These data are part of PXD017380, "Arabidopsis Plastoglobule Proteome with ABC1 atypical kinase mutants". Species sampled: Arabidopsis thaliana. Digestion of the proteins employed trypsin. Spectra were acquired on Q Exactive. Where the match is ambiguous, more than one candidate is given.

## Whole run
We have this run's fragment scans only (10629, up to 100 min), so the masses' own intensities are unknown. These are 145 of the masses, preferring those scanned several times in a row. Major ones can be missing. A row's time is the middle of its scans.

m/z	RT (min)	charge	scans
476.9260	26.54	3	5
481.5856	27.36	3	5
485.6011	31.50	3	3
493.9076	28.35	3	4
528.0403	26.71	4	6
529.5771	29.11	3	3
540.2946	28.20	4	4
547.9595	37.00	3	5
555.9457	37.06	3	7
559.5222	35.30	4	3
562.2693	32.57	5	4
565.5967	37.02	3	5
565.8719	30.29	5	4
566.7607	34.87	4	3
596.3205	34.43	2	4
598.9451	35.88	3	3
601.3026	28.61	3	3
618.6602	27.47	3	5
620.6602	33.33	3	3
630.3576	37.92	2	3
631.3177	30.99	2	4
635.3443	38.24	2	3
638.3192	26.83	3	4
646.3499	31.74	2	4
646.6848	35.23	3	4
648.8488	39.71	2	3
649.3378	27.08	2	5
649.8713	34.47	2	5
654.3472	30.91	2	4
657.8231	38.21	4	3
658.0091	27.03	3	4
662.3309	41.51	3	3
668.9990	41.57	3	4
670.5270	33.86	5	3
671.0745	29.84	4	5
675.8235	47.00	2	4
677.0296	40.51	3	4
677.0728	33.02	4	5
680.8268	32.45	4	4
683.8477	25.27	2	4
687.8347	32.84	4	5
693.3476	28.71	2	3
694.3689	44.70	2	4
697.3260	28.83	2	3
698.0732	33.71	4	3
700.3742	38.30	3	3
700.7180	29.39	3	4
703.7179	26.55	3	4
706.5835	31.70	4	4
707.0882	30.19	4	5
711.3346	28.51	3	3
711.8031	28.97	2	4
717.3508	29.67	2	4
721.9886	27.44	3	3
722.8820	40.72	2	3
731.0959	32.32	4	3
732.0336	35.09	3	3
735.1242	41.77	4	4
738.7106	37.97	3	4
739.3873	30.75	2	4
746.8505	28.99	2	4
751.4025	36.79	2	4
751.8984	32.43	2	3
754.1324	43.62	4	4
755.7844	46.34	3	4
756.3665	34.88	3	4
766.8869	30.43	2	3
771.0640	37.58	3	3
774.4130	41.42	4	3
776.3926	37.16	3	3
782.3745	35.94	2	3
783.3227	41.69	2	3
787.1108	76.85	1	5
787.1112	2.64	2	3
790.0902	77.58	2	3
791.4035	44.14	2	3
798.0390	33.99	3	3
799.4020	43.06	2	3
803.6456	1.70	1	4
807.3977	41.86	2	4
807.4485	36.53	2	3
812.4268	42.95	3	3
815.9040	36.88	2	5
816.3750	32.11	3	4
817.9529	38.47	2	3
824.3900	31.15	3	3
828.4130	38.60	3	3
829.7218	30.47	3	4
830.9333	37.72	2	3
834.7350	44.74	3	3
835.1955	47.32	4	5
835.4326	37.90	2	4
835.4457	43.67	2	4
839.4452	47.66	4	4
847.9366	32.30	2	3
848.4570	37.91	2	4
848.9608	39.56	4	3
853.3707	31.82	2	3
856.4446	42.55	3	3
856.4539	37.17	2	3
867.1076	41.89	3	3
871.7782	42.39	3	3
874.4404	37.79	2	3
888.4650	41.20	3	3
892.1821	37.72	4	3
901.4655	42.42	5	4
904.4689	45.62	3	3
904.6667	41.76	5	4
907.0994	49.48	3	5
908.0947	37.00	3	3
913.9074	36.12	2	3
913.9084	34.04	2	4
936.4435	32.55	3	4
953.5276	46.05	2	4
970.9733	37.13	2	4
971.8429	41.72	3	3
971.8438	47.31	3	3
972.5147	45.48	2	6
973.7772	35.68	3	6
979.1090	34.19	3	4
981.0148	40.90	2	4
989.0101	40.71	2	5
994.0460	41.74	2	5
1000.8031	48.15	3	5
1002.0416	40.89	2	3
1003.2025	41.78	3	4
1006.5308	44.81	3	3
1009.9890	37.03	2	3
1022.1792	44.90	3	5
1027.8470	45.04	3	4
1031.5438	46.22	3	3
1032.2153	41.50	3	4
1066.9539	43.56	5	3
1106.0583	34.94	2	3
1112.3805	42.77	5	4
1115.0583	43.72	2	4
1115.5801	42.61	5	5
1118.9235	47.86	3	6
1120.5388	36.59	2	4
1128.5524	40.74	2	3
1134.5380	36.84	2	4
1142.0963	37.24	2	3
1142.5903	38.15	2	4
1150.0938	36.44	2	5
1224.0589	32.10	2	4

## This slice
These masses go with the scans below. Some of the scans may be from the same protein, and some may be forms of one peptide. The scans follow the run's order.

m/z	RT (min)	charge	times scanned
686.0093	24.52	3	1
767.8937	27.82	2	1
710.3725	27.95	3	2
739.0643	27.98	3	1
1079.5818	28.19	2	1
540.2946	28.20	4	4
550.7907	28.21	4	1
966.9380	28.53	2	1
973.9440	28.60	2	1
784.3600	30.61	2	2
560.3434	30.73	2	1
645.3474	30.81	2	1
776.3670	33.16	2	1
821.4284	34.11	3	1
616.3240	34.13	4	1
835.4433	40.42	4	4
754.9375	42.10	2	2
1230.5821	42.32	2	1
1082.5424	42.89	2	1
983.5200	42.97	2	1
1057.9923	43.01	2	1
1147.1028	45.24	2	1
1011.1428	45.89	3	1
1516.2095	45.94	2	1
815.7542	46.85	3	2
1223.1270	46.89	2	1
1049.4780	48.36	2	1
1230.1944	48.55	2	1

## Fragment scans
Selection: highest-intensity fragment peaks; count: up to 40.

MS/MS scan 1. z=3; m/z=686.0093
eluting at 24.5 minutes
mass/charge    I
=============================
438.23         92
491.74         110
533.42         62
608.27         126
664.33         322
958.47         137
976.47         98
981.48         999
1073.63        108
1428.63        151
Annotation: 981.48 is y9, 438.23 is b5, 664.33 is b7 +PE, 976.47 is b10 +PNT, 958.47 is b10-H2O
Best candidate: PPTAAPEPNTVPETSPTGHR (prob. 0.60); else something unlisted (prob. 0.40)
Protein: L-ornithine N5-acetyltransferase NATA1 (NATA1, Q9ZV05), if the peptide is right

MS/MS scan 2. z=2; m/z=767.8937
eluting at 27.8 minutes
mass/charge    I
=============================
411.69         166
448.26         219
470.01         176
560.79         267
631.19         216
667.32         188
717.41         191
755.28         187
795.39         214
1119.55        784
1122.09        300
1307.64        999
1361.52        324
Annotation: 795.39 is y6, 1119.55 is y9 +PVQ, 1307.64 is y11 +TS
Best candidate: QVTSPVQW(diox)ETTVK (prob. 0.35); else something unlisted (prob. 0.65)
Protein: hypothetical protein (AN1_LOCUS9423, A0A5S9X2M9), if the peptide is right

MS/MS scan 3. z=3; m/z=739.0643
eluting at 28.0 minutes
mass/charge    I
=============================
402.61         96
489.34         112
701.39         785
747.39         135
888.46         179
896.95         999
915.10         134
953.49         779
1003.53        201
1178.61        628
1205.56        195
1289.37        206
Annotation: 489.34 is y4, 1178.61 is y10, 896.95 is y16²⁺, 953.49 is y17²⁺ +I
Best candidate: IPVISNVDAQPH(cam)ADPDTIKK (prob. 0.30); else IPVISNVDAQPHADPDTIK(cam)K (prob. 0.05); else something unlisted (prob. 0.65)
The doubt is over which residue is modified.
Protein: hypothetical protein (AN1_LOCUS9423, A0A5S9X2M9), if the peptide is right

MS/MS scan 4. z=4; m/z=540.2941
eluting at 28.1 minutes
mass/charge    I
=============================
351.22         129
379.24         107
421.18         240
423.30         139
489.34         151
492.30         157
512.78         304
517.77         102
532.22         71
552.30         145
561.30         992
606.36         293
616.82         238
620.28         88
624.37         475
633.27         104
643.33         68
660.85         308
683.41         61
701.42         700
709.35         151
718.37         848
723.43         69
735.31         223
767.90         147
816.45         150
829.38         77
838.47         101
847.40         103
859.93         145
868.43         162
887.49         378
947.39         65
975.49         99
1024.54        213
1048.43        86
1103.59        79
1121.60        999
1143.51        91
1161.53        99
Annotation: 489.34 is y4, 701.42 is y6 +PD, 351.22 is y6²⁺, 816.45 is y7 +D, 887.49 is y8 +A, 1024.54 is y9 +H, 512.78 is y9²⁺, 1121.60 is y10 +P, 561.30 is y10²⁺, 660.85 is y12²⁺ +AQ, 718.37 is y13²⁺ +D, 767.90 is y14²⁺ +V, 868.43 is y16²⁺ +SN, 423.30 is b4, 624.37 is b6 +SN, 838.47 is b8 +VD, 683.41 is y6-H2O, 1103.59 is y10-H2O, 552.30 is y10-H2O²⁺, 616.82 is y11-NH3²⁺, 709.35 is y13-H2O²⁺, 859.93 is y16-NH3²⁺, 606.36 is b6-H2O, 421.18 is int. PHAD, 633.27 is int. PHADPD
Best candidate: IPVISNVDAQPHADPDTIKK (prob. 0.99)
Protein: hypothetical protein (AN1_LOCUS9423, A0A5S9X2M9)

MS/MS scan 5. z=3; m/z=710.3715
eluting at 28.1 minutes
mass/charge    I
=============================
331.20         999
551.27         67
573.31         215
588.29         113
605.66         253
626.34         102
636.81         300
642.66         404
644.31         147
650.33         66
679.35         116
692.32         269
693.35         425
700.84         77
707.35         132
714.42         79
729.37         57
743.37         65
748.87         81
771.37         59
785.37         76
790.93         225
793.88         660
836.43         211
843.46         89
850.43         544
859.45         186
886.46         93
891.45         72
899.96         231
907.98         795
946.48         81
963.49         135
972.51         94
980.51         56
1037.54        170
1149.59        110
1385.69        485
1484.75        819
Annotation: 331.20 is y3 +PSK, 714.42 is y7, 843.46 is y8 +E, 980.51 is y9 +H, 1037.54 is y10 +G, 626.34 is y12²⁺ +TL, 790.93 is y15²⁺ +ELS, 859.45 is y16²⁺ +H, 907.98 is y17²⁺ +P, 1149.59 is b11, 793.88 is b15²⁺, 850.43 is b16²⁺ +I, 899.96 is b17²⁺ +V, 963.49 is y9-NH3, 785.37 is b15-NH3²⁺, 891.45 is b17-NH3²⁺
Best candidate: SVQPHELSTLGHEGNIVPSK (prob. 0.99)
Protein: Phosphoserine phosphatase, chloroplastic (PSP, O82796)

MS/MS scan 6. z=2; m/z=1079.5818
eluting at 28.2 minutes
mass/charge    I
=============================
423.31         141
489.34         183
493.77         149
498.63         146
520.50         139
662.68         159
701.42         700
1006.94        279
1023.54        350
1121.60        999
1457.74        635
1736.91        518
Same neutral mass as scan 4, in a different charge state and at about the same time. The peaks in common include scan 4's y4, y6 and y10.
Annotation: 489.34 is y4, 701.42 is y6 +PD, 1121.60 is y10, 1457.74 is b14
Best candidate: IPVISNVDAQPHADPDTIKK (prob. 0.60); else something unlisted (prob. 0.40)
Protein: hypothetical protein (AN1_LOCUS9423, A0A5S9X2M9), if the peptide is right

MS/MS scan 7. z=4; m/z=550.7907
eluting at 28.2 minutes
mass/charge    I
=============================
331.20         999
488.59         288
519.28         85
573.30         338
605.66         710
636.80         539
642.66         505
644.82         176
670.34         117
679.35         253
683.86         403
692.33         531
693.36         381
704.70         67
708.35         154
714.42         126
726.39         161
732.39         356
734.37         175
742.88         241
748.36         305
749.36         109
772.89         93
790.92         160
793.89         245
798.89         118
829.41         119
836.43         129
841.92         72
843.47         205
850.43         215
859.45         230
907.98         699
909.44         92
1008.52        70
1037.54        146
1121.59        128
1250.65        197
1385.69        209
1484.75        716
Compared with scan 5, this peptide measures about 71.04 Da heavier. The peaks in common include scan 5's y3, y7, y8, y10, y15²⁺, y16²⁺ and y17²⁺. Moved by the same mass, divided by the ion's charge: that scan's b15²⁺ to 829.41 (b16²⁺ here).
Annotation: 331.20 is y3 +PSK, 714.42 is y7, 843.47 is y8 +E, 1037.54 is y10 +GH, 519.28 is y10²⁺, 726.39 is y14²⁺, 790.92 is y15²⁺ +E, 859.45 is y16²⁺ +H, 573.30 is y16³⁺, 907.98 is y17²⁺ +P, 605.66 is y17³⁺, 749.36 is b7, 679.35 is b13²⁺, 829.41 is b16²⁺ +EGN, 850.43 is y16-H2O²⁺, 670.34 is b13-H2O²⁺
Best candidate: ASVQPHELSTLGHEGNIVPSK (prob. 0.90)
Protein: Phosphoserine phosphatase, chloroplastic (PSP, O82796)

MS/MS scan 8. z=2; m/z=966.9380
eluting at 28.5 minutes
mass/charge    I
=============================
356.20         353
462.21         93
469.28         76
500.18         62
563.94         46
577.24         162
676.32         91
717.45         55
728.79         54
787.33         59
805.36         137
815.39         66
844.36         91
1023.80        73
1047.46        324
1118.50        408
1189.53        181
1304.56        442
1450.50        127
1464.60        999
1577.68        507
Annotation: 462.21 is y4, 577.24 is y5 +D, 676.32 is y6 +V, 805.36 is y7 +E, 1047.46 is y9 +NQ, 1118.50 is y10 +A, 1189.53 is y11 +A, 1304.56 is y12 +D, 1464.60 is y13 +C(cam), 1577.68 is y14 +L, 356.20 is b3 +VQQ, 469.28 is b4 +L, 815.39 is b7 +C(cam)DA, 844.36 is y15-H2O²⁺
Best candidate: VQQLC(cam)DAANQEVDEADK (prob. 0.99)
Protein: hypothetical protein (AN1_LOCUS9423, A0A5S9X2M9)

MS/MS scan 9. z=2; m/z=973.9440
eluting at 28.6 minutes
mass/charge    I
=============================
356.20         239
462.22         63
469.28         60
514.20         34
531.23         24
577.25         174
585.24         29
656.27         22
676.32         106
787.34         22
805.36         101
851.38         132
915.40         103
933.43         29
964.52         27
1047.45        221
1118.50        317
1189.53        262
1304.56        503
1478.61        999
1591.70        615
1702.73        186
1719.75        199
Relative to scan 8, the neutral mass is about 14.01 Da heavier. Recurring here: scan 8's y4, y5, y6, y7, y9, y10, y11 and y12. Shifted by that mass: scan 8's y13 to 1478.61, y14 to 1591.70.
Annotation: 462.22 is y4, 577.25 is y5 +D, 676.32 is y6 +V, 805.36 is y7 +E, 933.43 is y8 +Q, 1047.45 is y9 +N, 1118.50 is y10 +A, 1189.53 is y11 +A, 1304.56 is y12 +D, 1478.61 is y13 +C(pam), 1591.70 is y14 +L, 1719.75 is y15 +Q, 356.20 is b3 +VQQ, 469.28 is b4 +L, 787.34 is y7-H2O, 915.40 is y8-H2O, 1702.73 is y15-NH3, 851.38 is y15-H2O²⁺, 531.23 is int. QLC(pam)D
Best candidate: VQQLC(pam)DAANQEVDEADK (prob. 0.90)
Protein: hypothetical protein (AN1_LOCUS9423, A0A5S9X2M9)

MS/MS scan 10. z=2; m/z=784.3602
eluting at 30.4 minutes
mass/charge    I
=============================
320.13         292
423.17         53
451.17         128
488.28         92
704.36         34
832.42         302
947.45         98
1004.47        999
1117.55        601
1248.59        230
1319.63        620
Annotation: 488.28 is y4, 704.36 is y6 +TD, 832.42 is y8 +GA, 947.45 is y9 +D, 1004.47 is y10 +G, 1117.55 is y11 +I, 1248.59 is y12 +M, 1319.63 is y13 +A, 320.13 is b3 +TM(ox)A, 451.17 is b4 +M
Best candidate: TM(ox)AMIGDGATDLEAR (prob. 0.99)
Protein: Phosphoserine phosphatase, chloroplastic (PSP, O82796)

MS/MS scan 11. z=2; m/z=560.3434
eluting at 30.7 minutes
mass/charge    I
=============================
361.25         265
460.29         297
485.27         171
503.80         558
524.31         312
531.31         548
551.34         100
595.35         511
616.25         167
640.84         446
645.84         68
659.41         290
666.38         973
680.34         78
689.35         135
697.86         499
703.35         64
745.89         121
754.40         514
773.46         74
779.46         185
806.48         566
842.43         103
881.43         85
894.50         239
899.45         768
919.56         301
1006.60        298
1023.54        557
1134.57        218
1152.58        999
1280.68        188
Annotation: 531.31 is y5, 659.41 is y6 +K, 806.48 is y7 +F, 919.56 is y8 +L, 460.29 is y8²⁺, 1006.60 is y9 +S, 503.80 is y9²⁺, 773.46 is b7, 551.34 is precursor-H2O²⁺
Best candidate: LSLFKPSLSK (prob. 0.99)
Protein: Phosphoserine phosphatase, chloroplastic (PSP, O82796)

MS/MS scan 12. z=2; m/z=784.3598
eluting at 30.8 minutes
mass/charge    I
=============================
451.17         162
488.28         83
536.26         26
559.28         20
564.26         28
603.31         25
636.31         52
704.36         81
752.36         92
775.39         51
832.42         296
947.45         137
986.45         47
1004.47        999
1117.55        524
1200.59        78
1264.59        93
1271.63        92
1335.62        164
The same precursor as scan 10 and at about the same time. A modification may sit on another residue here, which would move the fragments between the two sites. Shared peaks include that scan's b4, y4, y6, y8, y9, y10 and y11.
Annotation: 488.28 is y4, 603.31 is y5 +D, 704.36 is y6 +T, 775.39 is y7 +A, 832.42 is y8 +G, 947.45 is y9 +D, 1004.47 is y10 +G, 1117.55 is y11 +I, 559.28 is y11²⁺, 1264.59 is y12 +M(ox), 1335.62 is y13 +A, 451.17 is b4, 986.45 is y10-H2O, 1200.59 is y12-CH4SO, 1271.63 is y13-CH4SO, 752.36 is precursor-CH4SO²⁺
Best candidate: TMAM(ox)IGDGATDLEAR (prob. 0.98)
Protein: Phosphoserine phosphatase, chloroplastic (PSP, O82796)

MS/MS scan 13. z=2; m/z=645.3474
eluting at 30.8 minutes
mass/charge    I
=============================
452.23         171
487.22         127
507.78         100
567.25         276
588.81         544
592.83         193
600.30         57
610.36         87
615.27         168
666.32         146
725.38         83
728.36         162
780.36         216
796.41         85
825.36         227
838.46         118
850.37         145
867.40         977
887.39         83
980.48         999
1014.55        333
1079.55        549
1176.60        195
Annotation: 452.23 is y4, 567.25 is y5 +D, 666.32 is y6 +V, 780.36 is y7 +N, 867.40 is y8 +S, 980.48 is y9 +I, 1079.55 is y10 +V, 1176.60 is y11 +P, 588.81 is y11²⁺, 838.46 is b8, 850.37 is y8-NH3
Best candidate: IPVISNVDAQPH (prob. 0.99)
Protein: hypothetical protein (AN1_LOCUS9423, A0A5S9X2M9)

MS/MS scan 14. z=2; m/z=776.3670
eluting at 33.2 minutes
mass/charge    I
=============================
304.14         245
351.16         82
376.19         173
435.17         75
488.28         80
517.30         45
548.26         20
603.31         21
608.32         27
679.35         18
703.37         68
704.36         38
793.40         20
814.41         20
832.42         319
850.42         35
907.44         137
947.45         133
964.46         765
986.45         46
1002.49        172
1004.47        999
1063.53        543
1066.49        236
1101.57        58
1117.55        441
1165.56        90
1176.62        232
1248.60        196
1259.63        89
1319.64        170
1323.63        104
Relative to scan 12, the neutral mass is about 15.99 Da lighter. The peaks in common include that scan's y4, y5, y6, y8, y9, y10 and y11. Moved by the same mass: that scan's b4 to 435.17, y12 to 1248.60, y13 to 1319.64.
Annotation: 488.28 is y4, 603.31 is y5 +D, 704.36 is y6 +T, 832.42 is y8 +GA, 947.45 is y9 +D, 1004.47 is y10 +G, 1117.55 is y11 +I, 1248.60 is y12 +M, 1319.64 is y13 +A, 304.14 is b3 +TMA, 435.17 is b4 +M, 548.26 is b5 +I, 814.41 is y8-H2O, 986.45 is y10-H2O
Best candidate: TMAMIGDGATDLEAR (prob. 0.90)
Protein: Phosphoserine phosphatase, chloroplastic (PSP, O82796)

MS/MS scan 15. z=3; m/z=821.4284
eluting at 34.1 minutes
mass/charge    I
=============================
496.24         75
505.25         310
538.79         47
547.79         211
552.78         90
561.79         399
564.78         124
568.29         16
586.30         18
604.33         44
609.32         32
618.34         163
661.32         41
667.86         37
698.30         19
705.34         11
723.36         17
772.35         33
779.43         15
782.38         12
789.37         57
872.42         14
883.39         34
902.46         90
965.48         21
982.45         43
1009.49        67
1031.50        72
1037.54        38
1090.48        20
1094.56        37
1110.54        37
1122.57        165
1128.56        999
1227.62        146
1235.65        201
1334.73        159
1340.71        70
Annotation: 661.32 is y6, 789.37 is y7 +Q, 902.46 is y8 +I, 1031.50 is y9 +E, 1128.56 is y10 +P, 564.78 is y10²⁺, 1227.62 is y11 +V, 1340.71 is y12 +I, 586.30 is b5, 723.36 is b6 +H, 1009.49 is b10, 505.25 is b10²⁺, 1122.57 is b11 +L, 561.79 is b11²⁺, 1235.65 is b12 +I, 618.34 is b12²⁺, 1334.73 is b13 +V, 667.86 is b13²⁺, 772.35 is y7-NH3, 1110.54 is y10-H2O, 1037.54 is y20-NH3²⁺, 568.29 is b5-H2O, 705.34 is b6-H2O, 496.24 is b10-H2O²⁺, 552.78 is b11-H2O²⁺, 609.32 is b12-H2O²⁺, 698.30 is int. PEIQDD
Best candidate: HSFTIHTGAGLIVPEIQDDGQVK (prob. 0.90)
Protein: Diaminopimelate epimerase, chloroplastic (DAPF, Q9LFG2)

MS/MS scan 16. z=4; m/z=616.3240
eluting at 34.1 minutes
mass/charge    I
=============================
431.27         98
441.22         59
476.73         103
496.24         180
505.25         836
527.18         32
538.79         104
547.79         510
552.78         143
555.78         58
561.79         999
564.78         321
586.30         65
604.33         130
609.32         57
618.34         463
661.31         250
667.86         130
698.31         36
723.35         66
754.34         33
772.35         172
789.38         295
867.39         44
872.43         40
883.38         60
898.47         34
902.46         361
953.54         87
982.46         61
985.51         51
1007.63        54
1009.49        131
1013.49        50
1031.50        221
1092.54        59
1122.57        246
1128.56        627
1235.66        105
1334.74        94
Same neutral mass as scan 15, in a different charge state and at about the same time. Shared peaks include that scan's b13, b13²⁺, y6, y7, y8, y9, y10 and y10²⁺.
Annotation: 431.27 is y4, 661.31 is y6 +DD, 789.38 is y7 +Q, 902.46 is y8 +I, 1031.50 is y9 +E, 1128.56 is y10 +P, 564.78 is y10²⁺, 586.30 is b5, 723.35 is b6 +H, 441.22 is b8²⁺ +TG, 476.73 is b9²⁺ +A, 1009.49 is b10 +G, 505.25 is b10²⁺, 1122.57 is b11 +L, 561.79 is b11²⁺, 1235.66 is b12 +I, 618.34 is b12²⁺, 1334.74 is b13 +V, 667.86 is b13²⁺, 772.35 is y7-NH3, 1013.49 is y9-H2O, 555.78 is y10-H2O²⁺, 496.24 is b10-H2O²⁺, 552.78 is b11-H2O²⁺, 609.32 is b12-H2O²⁺, 698.31 is int. PEIQDD
Best candidate: HSFTIHTGAGLIVPEIQDDGQVK (prob. 0.99)
Protein: Diaminopimelate epimerase, chloroplastic (DAPF, Q9LFG2)

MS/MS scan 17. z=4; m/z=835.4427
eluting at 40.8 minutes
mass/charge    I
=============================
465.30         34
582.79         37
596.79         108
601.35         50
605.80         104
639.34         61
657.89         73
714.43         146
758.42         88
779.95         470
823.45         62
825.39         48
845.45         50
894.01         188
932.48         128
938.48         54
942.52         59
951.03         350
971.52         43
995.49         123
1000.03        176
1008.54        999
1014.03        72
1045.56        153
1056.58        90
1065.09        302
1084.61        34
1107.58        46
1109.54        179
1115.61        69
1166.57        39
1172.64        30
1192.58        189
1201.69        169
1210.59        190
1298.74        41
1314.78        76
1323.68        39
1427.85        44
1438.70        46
Annotation: -
Best candidate: no peptide assigned

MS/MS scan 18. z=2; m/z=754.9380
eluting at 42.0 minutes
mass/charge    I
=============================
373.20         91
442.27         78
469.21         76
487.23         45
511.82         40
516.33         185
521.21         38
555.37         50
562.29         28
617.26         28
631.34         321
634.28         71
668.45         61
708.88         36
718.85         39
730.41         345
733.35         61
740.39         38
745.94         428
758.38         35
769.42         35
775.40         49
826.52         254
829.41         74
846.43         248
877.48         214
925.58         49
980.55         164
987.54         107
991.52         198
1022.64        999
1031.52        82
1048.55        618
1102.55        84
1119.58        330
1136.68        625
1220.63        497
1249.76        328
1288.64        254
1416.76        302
Annotation: 555.37 is y5, 668.45 is y6 +I, 826.52 is y8 +AS, 925.58 is y9 +V, 1022.64 is y10 +P, 511.82 is y10²⁺, 1136.68 is y11 +N, 1249.76 is y12 +I, 487.23 is b4, 745.94 is precursor-H2O²⁺
Best candidate: QMINPVASILGIPR (prob. 0.99)
Protein: Phosphoserine phosphatase, chloroplastic (PSP, O82796)
Probable second peptide in the scan: AM(ox)WDFAFQALYK (2+, m/z 753.86): 769.42 is y6, 987.54 is y8, 1102.55 is y9, 1288.64 is y10

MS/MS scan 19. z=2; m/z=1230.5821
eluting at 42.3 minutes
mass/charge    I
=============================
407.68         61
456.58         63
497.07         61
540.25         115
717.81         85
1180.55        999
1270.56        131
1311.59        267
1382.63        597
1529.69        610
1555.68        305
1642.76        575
Annotation: 540.25 is y4, 1180.55 is y11, 1311.59 is y12 +M, 1382.63 is y13 +A, 1529.69 is y14 +F, 1642.76 is y15 +I
Best candidate: NFGVGADGVIFAMPGVNGTDYAMR picked at isotope +1 (prob. 0.90)
Protein: Diaminopimelate epimerase, chloroplastic (DAPF, Q9LFG2)

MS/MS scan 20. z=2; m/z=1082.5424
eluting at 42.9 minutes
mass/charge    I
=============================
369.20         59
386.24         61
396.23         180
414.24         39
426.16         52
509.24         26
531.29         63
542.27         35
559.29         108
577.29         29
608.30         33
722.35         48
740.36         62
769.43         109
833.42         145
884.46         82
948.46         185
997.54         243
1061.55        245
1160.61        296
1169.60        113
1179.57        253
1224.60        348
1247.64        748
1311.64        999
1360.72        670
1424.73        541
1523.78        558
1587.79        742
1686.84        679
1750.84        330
Annotation: 833.42 is y7, 948.46 is y8 +D, 1061.55 is y9 +L, 1224.60 is y10 +Y, 1311.64 is y11 +S, 1424.73 is y12 +L, 1587.79 is y13 +Y, 1750.84 is y14 +Y, 414.24 is b5, 577.29 is b6 +Y, 740.36 is b7 +Y, 769.43 is y7-CH4SO, 884.46 is y8-CH4SO, 997.54 is y9-CH4SO, 1160.61 is y10-CH4SO, 1247.64 is y11-CH4SO, 1360.72 is y12-CH4SO, 1523.78 is y13-CH4SO, 1686.84 is y14-CH4SO, 396.23 is b5-H2O, 559.29 is b6-H2O, 722.35 is b7-H2O, 386.24 is a5
Best candidate: SVGGLYYLSYLDNNM(ox)LLGR (prob. 0.90)
Protein: Probable plastid-lipid-associated protein 10, chloroplastic (PAP10, Q8W4F1)

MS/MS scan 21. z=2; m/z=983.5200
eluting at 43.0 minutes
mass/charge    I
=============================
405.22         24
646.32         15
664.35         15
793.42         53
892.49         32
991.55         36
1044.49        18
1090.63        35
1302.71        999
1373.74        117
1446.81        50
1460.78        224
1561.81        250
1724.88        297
Annotation: 793.42 is y7, 892.49 is y8 +V, 991.55 is y9 +V, 1090.63 is y10 +V, 1302.71 is y12 +PD, 1373.74 is y13 +A, 1460.78 is y14 +S, 1561.81 is y15 +T, 1724.88 is y16 +Y, 646.32 is b6-H2O
Best candidate: LQYTSAPDVVVLFEAASR (prob. 0.99)
Protein: Probable plastid-lipid-associated protein 10, chloroplastic (PAP10, Q8W4F1)

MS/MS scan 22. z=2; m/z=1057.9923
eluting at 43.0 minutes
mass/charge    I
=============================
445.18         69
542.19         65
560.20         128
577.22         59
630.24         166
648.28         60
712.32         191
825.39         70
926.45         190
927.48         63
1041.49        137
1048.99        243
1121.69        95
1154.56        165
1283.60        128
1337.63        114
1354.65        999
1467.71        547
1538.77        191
Annotation: 712.32 is y6, 825.39 is y7 +L, 926.45 is y8 +T, 1041.49 is y9 +D, 1154.56 is y10 +L, 1283.60 is y11 +E, 1354.65 is y12 +A, 1467.71 is y13 +I, 1538.77 is y14 +A, 577.22 is b5, 1337.63 is y12-NH3, 445.18 is b4-NH3, 560.20 is b5-NH3, 630.24 is b6-H2O, 1048.99 is precursor-H2O²⁺
Best candidate: QAFDDAIAELDTLGEESYK (prob. 0.99)
Protein: 14-3-3-like protein GF14 psi (GRF3, P42644)

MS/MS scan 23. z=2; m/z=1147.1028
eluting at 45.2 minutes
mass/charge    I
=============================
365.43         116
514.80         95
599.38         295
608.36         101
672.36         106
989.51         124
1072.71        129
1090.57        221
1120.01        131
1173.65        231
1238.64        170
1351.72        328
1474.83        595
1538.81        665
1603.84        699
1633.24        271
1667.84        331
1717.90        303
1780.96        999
Annotation: 599.38 is y5, 989.51 is y8 +GWM(ox), 1090.57 is y9 +T, 1538.81 is y13, 1667.84 is y14 +E, 1780.96 is y15 +L, 1603.84 is y14-CH4SO
Best candidate: GPSTGLLESTLFTGWM(ox)PTLLR (prob. 0.90)
Protein: hypothetical protein (AT9943_LOCUS15162, A0A7G2EYL9)

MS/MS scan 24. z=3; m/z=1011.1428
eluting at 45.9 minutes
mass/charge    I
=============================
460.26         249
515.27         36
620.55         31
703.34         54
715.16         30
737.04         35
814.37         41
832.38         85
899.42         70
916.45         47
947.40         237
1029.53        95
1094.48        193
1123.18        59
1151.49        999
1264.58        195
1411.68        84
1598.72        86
Annotation: 703.34 is y6, 832.38 is y7 +E, 947.40 is y8 +D, 1094.48 is y9 +F, 1151.49 is y10 +G, 1264.58 is y11 +L, 1411.68 is y12 +F, 916.45 is b8, 1029.53 is b9 +L, 814.37 is y7-H2O, 899.42 is b8-NH3
Best candidate: ENIFANNLLFGNSGEFLGFDENEPTSR (prob. 0.90)
Protein: Phosphoserine phosphatase, chloroplastic (PSP, O82796)

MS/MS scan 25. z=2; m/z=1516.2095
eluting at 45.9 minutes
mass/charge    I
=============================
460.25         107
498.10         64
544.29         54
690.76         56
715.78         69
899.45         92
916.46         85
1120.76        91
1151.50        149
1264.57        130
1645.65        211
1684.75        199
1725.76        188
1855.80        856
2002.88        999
The same neutral mass as scan 24, at another charge and at about the same time. Recurring here: that scan's b8, y10 and y11.
Annotation: 460.25 is y4, 1151.50 is y10, 1264.57 is y11 +L, 1684.75 is y15, 1855.80 is y17 +GN, 2002.88 is y18 +F, 916.46 is b8
Best candidate: ENIFANNLLFGNSGEFLGFDENEPTSR (prob. 0.90)
Protein: Phosphoserine phosphatase, chloroplastic (PSP, O82796)

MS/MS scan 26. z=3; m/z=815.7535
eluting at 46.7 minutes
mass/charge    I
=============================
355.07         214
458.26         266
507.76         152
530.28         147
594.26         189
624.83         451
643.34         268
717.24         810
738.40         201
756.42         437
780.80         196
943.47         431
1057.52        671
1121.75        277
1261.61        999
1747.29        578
Annotation: 458.26 is y4, 943.47 is y9, 1057.52 is y10 +N, 1261.61 is y12 +GF, 643.34 is b6, 756.42 is b7 +L, 738.40 is b7-H2O
Best candidate: SIIEEALVTVEGFNGGEEIDPVK (prob. 0.90)
Protein: Probable plastid-lipid-associated protein 10, chloroplastic (PAP10, Q8W4F1)

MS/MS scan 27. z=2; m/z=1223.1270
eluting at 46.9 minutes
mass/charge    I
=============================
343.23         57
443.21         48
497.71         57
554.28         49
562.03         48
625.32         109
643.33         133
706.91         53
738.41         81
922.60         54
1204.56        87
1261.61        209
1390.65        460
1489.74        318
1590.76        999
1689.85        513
Annotation: 343.23 is y3 +PVK, 1204.56 is y11, 1261.61 is y12 +G, 1390.65 is y13 +E, 1489.74 is y14 +V, 1590.76 is y15 +T, 1689.85 is y16 +V, 643.33 is b6, 554.28 is b5-H2O, 625.32 is b6-H2O, 738.41 is b7-H2O
Best candidate: SIIEEALVTVEGFNGGEEIDPVK (prob. 0.90)
Protein: Probable plastid-lipid-associated protein 10, chloroplastic (PAP10, Q8W4F1)

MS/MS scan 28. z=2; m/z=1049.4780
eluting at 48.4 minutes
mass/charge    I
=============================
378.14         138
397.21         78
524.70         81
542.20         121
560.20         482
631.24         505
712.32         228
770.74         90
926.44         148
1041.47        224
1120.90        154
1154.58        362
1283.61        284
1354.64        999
Relative to scan 22, the neutral mass is about 17.03 Da lighter. The peaks in common include that scan's y6, y8, y9, y10, y11 and y12. Shifted by that mass: scan 22's b5 to 560.20.
Annotation: 397.21 is y3 +SYK, 712.32 is y6 +GEE, 926.44 is y8 +TL, 1041.47 is y9 +D, 1154.58 is y10 +L, 1283.61 is y11 +E, 1354.64 is y12 +A, 560.20 is b5, 631.24 is b6 +A
Best candidate: (pyro)-QAFDDAIAELDTLGEESYK (prob. 0.99)
Protein: 14-3-3-like protein GF14 psi (GRF3, P42644)

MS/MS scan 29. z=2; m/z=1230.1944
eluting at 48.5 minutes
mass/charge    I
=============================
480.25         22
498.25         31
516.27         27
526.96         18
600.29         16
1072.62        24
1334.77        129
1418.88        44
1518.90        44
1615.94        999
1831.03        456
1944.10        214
Annotation: 1072.62 is y10, 1334.77 is y12 +YV, 1518.90 is y14 +AI, 1615.94 is y15 +P, 1831.03 is y17 +SQ, 1944.10 is y18 +I, 516.27 is b5, 498.25 is b5-H2O
Best candidate: LDSTVISQPAIYVTSLAAVELLR (prob. 0.90)
Protein: hypothetical protein (AN1_LOCUS9423, A0A5S9X2M9)

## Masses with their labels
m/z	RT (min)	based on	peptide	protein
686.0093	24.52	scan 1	PPTAAPEPNTVPETSPTGHR (uncertain)	NATA1, if the peptide is right
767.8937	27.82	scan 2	QVTSPVQW(diox)ETTVK (only a guess)	hypothetical protein (A0A5S9X2M9), if the peptide is right
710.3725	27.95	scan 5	SVQPHELSTLGHEGNIVPSK	PSP
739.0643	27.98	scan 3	IPVISNVDAQPH(cam)ADPDTIKK (only a guess)	hypothetical protein (A0A5S9X2M9), if the peptide is right
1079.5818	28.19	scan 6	IPVISNVDAQPHADPDTIKK (uncertain)	hypothetical protein (A0A5S9X2M9), if the peptide is right
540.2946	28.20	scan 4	IPVISNVDAQPHADPDTIKK	hypothetical protein (A0A5S9X2M9)
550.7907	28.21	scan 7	ASVQPHELSTLGHEGNIVPSK	PSP
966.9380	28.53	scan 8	VQQLC(cam)DAANQEVDEADK	hypothetical protein (A0A5S9X2M9)
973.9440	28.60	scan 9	VQQLC(pam)DAANQEVDEADK	hypothetical protein (A0A5S9X2M9)
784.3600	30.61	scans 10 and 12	TM(ox)AMIGDGATDLEAR	PSP
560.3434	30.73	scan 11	LSLFKPSLSK	PSP
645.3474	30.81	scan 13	IPVISNVDAQPH	hypothetical protein (A0A5S9X2M9)
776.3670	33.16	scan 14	TMAMIGDGATDLEAR	PSP
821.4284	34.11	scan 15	HSFTIHTGAGLIVPEIQDDGQVK	DAPF
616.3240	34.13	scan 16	HSFTIHTGAGLIVPEIQDDGQVK	DAPF
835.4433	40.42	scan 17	unlabelled	-
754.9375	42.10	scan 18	QMINPVASILGIPR	PSP
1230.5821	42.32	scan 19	NFGVGADGVIFAMPGVNGTDYAMR picked at isotope +1	DAPF
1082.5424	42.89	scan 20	SVGGLYYLSYLDNNM(ox)LLGR	PAP10
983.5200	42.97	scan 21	LQYTSAPDVVVLFEAASR	PAP10
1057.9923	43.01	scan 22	QAFDDAIAELDTLGEESYK	GRF3
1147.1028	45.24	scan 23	GPSTGLLESTLFTGWM(ox)PTLLR	hypothetical protein (A0A7G2EYL9)
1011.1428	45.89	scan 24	ENIFANNLLFGNSGEFLGFDENEPTSR	PSP
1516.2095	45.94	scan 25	ENIFANNLLFGNSGEFLGFDENEPTSR	PSP
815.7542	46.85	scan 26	SIIEEALVTVEGFNGGEEIDPVK	PAP10
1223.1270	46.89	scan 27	SIIEEALVTVEGFNGGEEIDPVK	PAP10
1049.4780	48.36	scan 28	(pyro)-QAFDDAIAELDTLGEESYK	GRF3
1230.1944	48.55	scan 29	LDSTVISQPAIYVTSLAAVELLR	hypothetical protein (A0A5S9X2M9)

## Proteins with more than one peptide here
- Scans 4, 8, 9, 13 and 29: 4 peptides of hypothetical protein (AN1_LOCUS9423, A0A5S9X2M9). These scans cover residues 141-163, 233-249 and 320-339 of its 393 residues. Scans 2, 3 and 6 may belong here too.
- Scans 5, 7, 10, 11, 12, 14, 18, 24 and 25: 6 peptides of Phosphoserine phosphatase, chloroplastic (PSP, O82796). These scans cover residues 54-74, 135-144, 183-223 and 242-256 of its 295 residues.
- Scans 15, 16 and 19: 2 peptides of Diaminopimelate epimerase, chloroplastic (DAPF, Q9LFG2). These scans cover residues 115-138 and 171-193 of its 362 residues.
- Scans 20, 21, 26 and 27: 3 peptides of Probable plastid-lipid-associated protein 10, chloroplastic (PAP10, Q8W4F1). These scans cover residues 86-108, 115-132 and 248-266 of its 284 residues.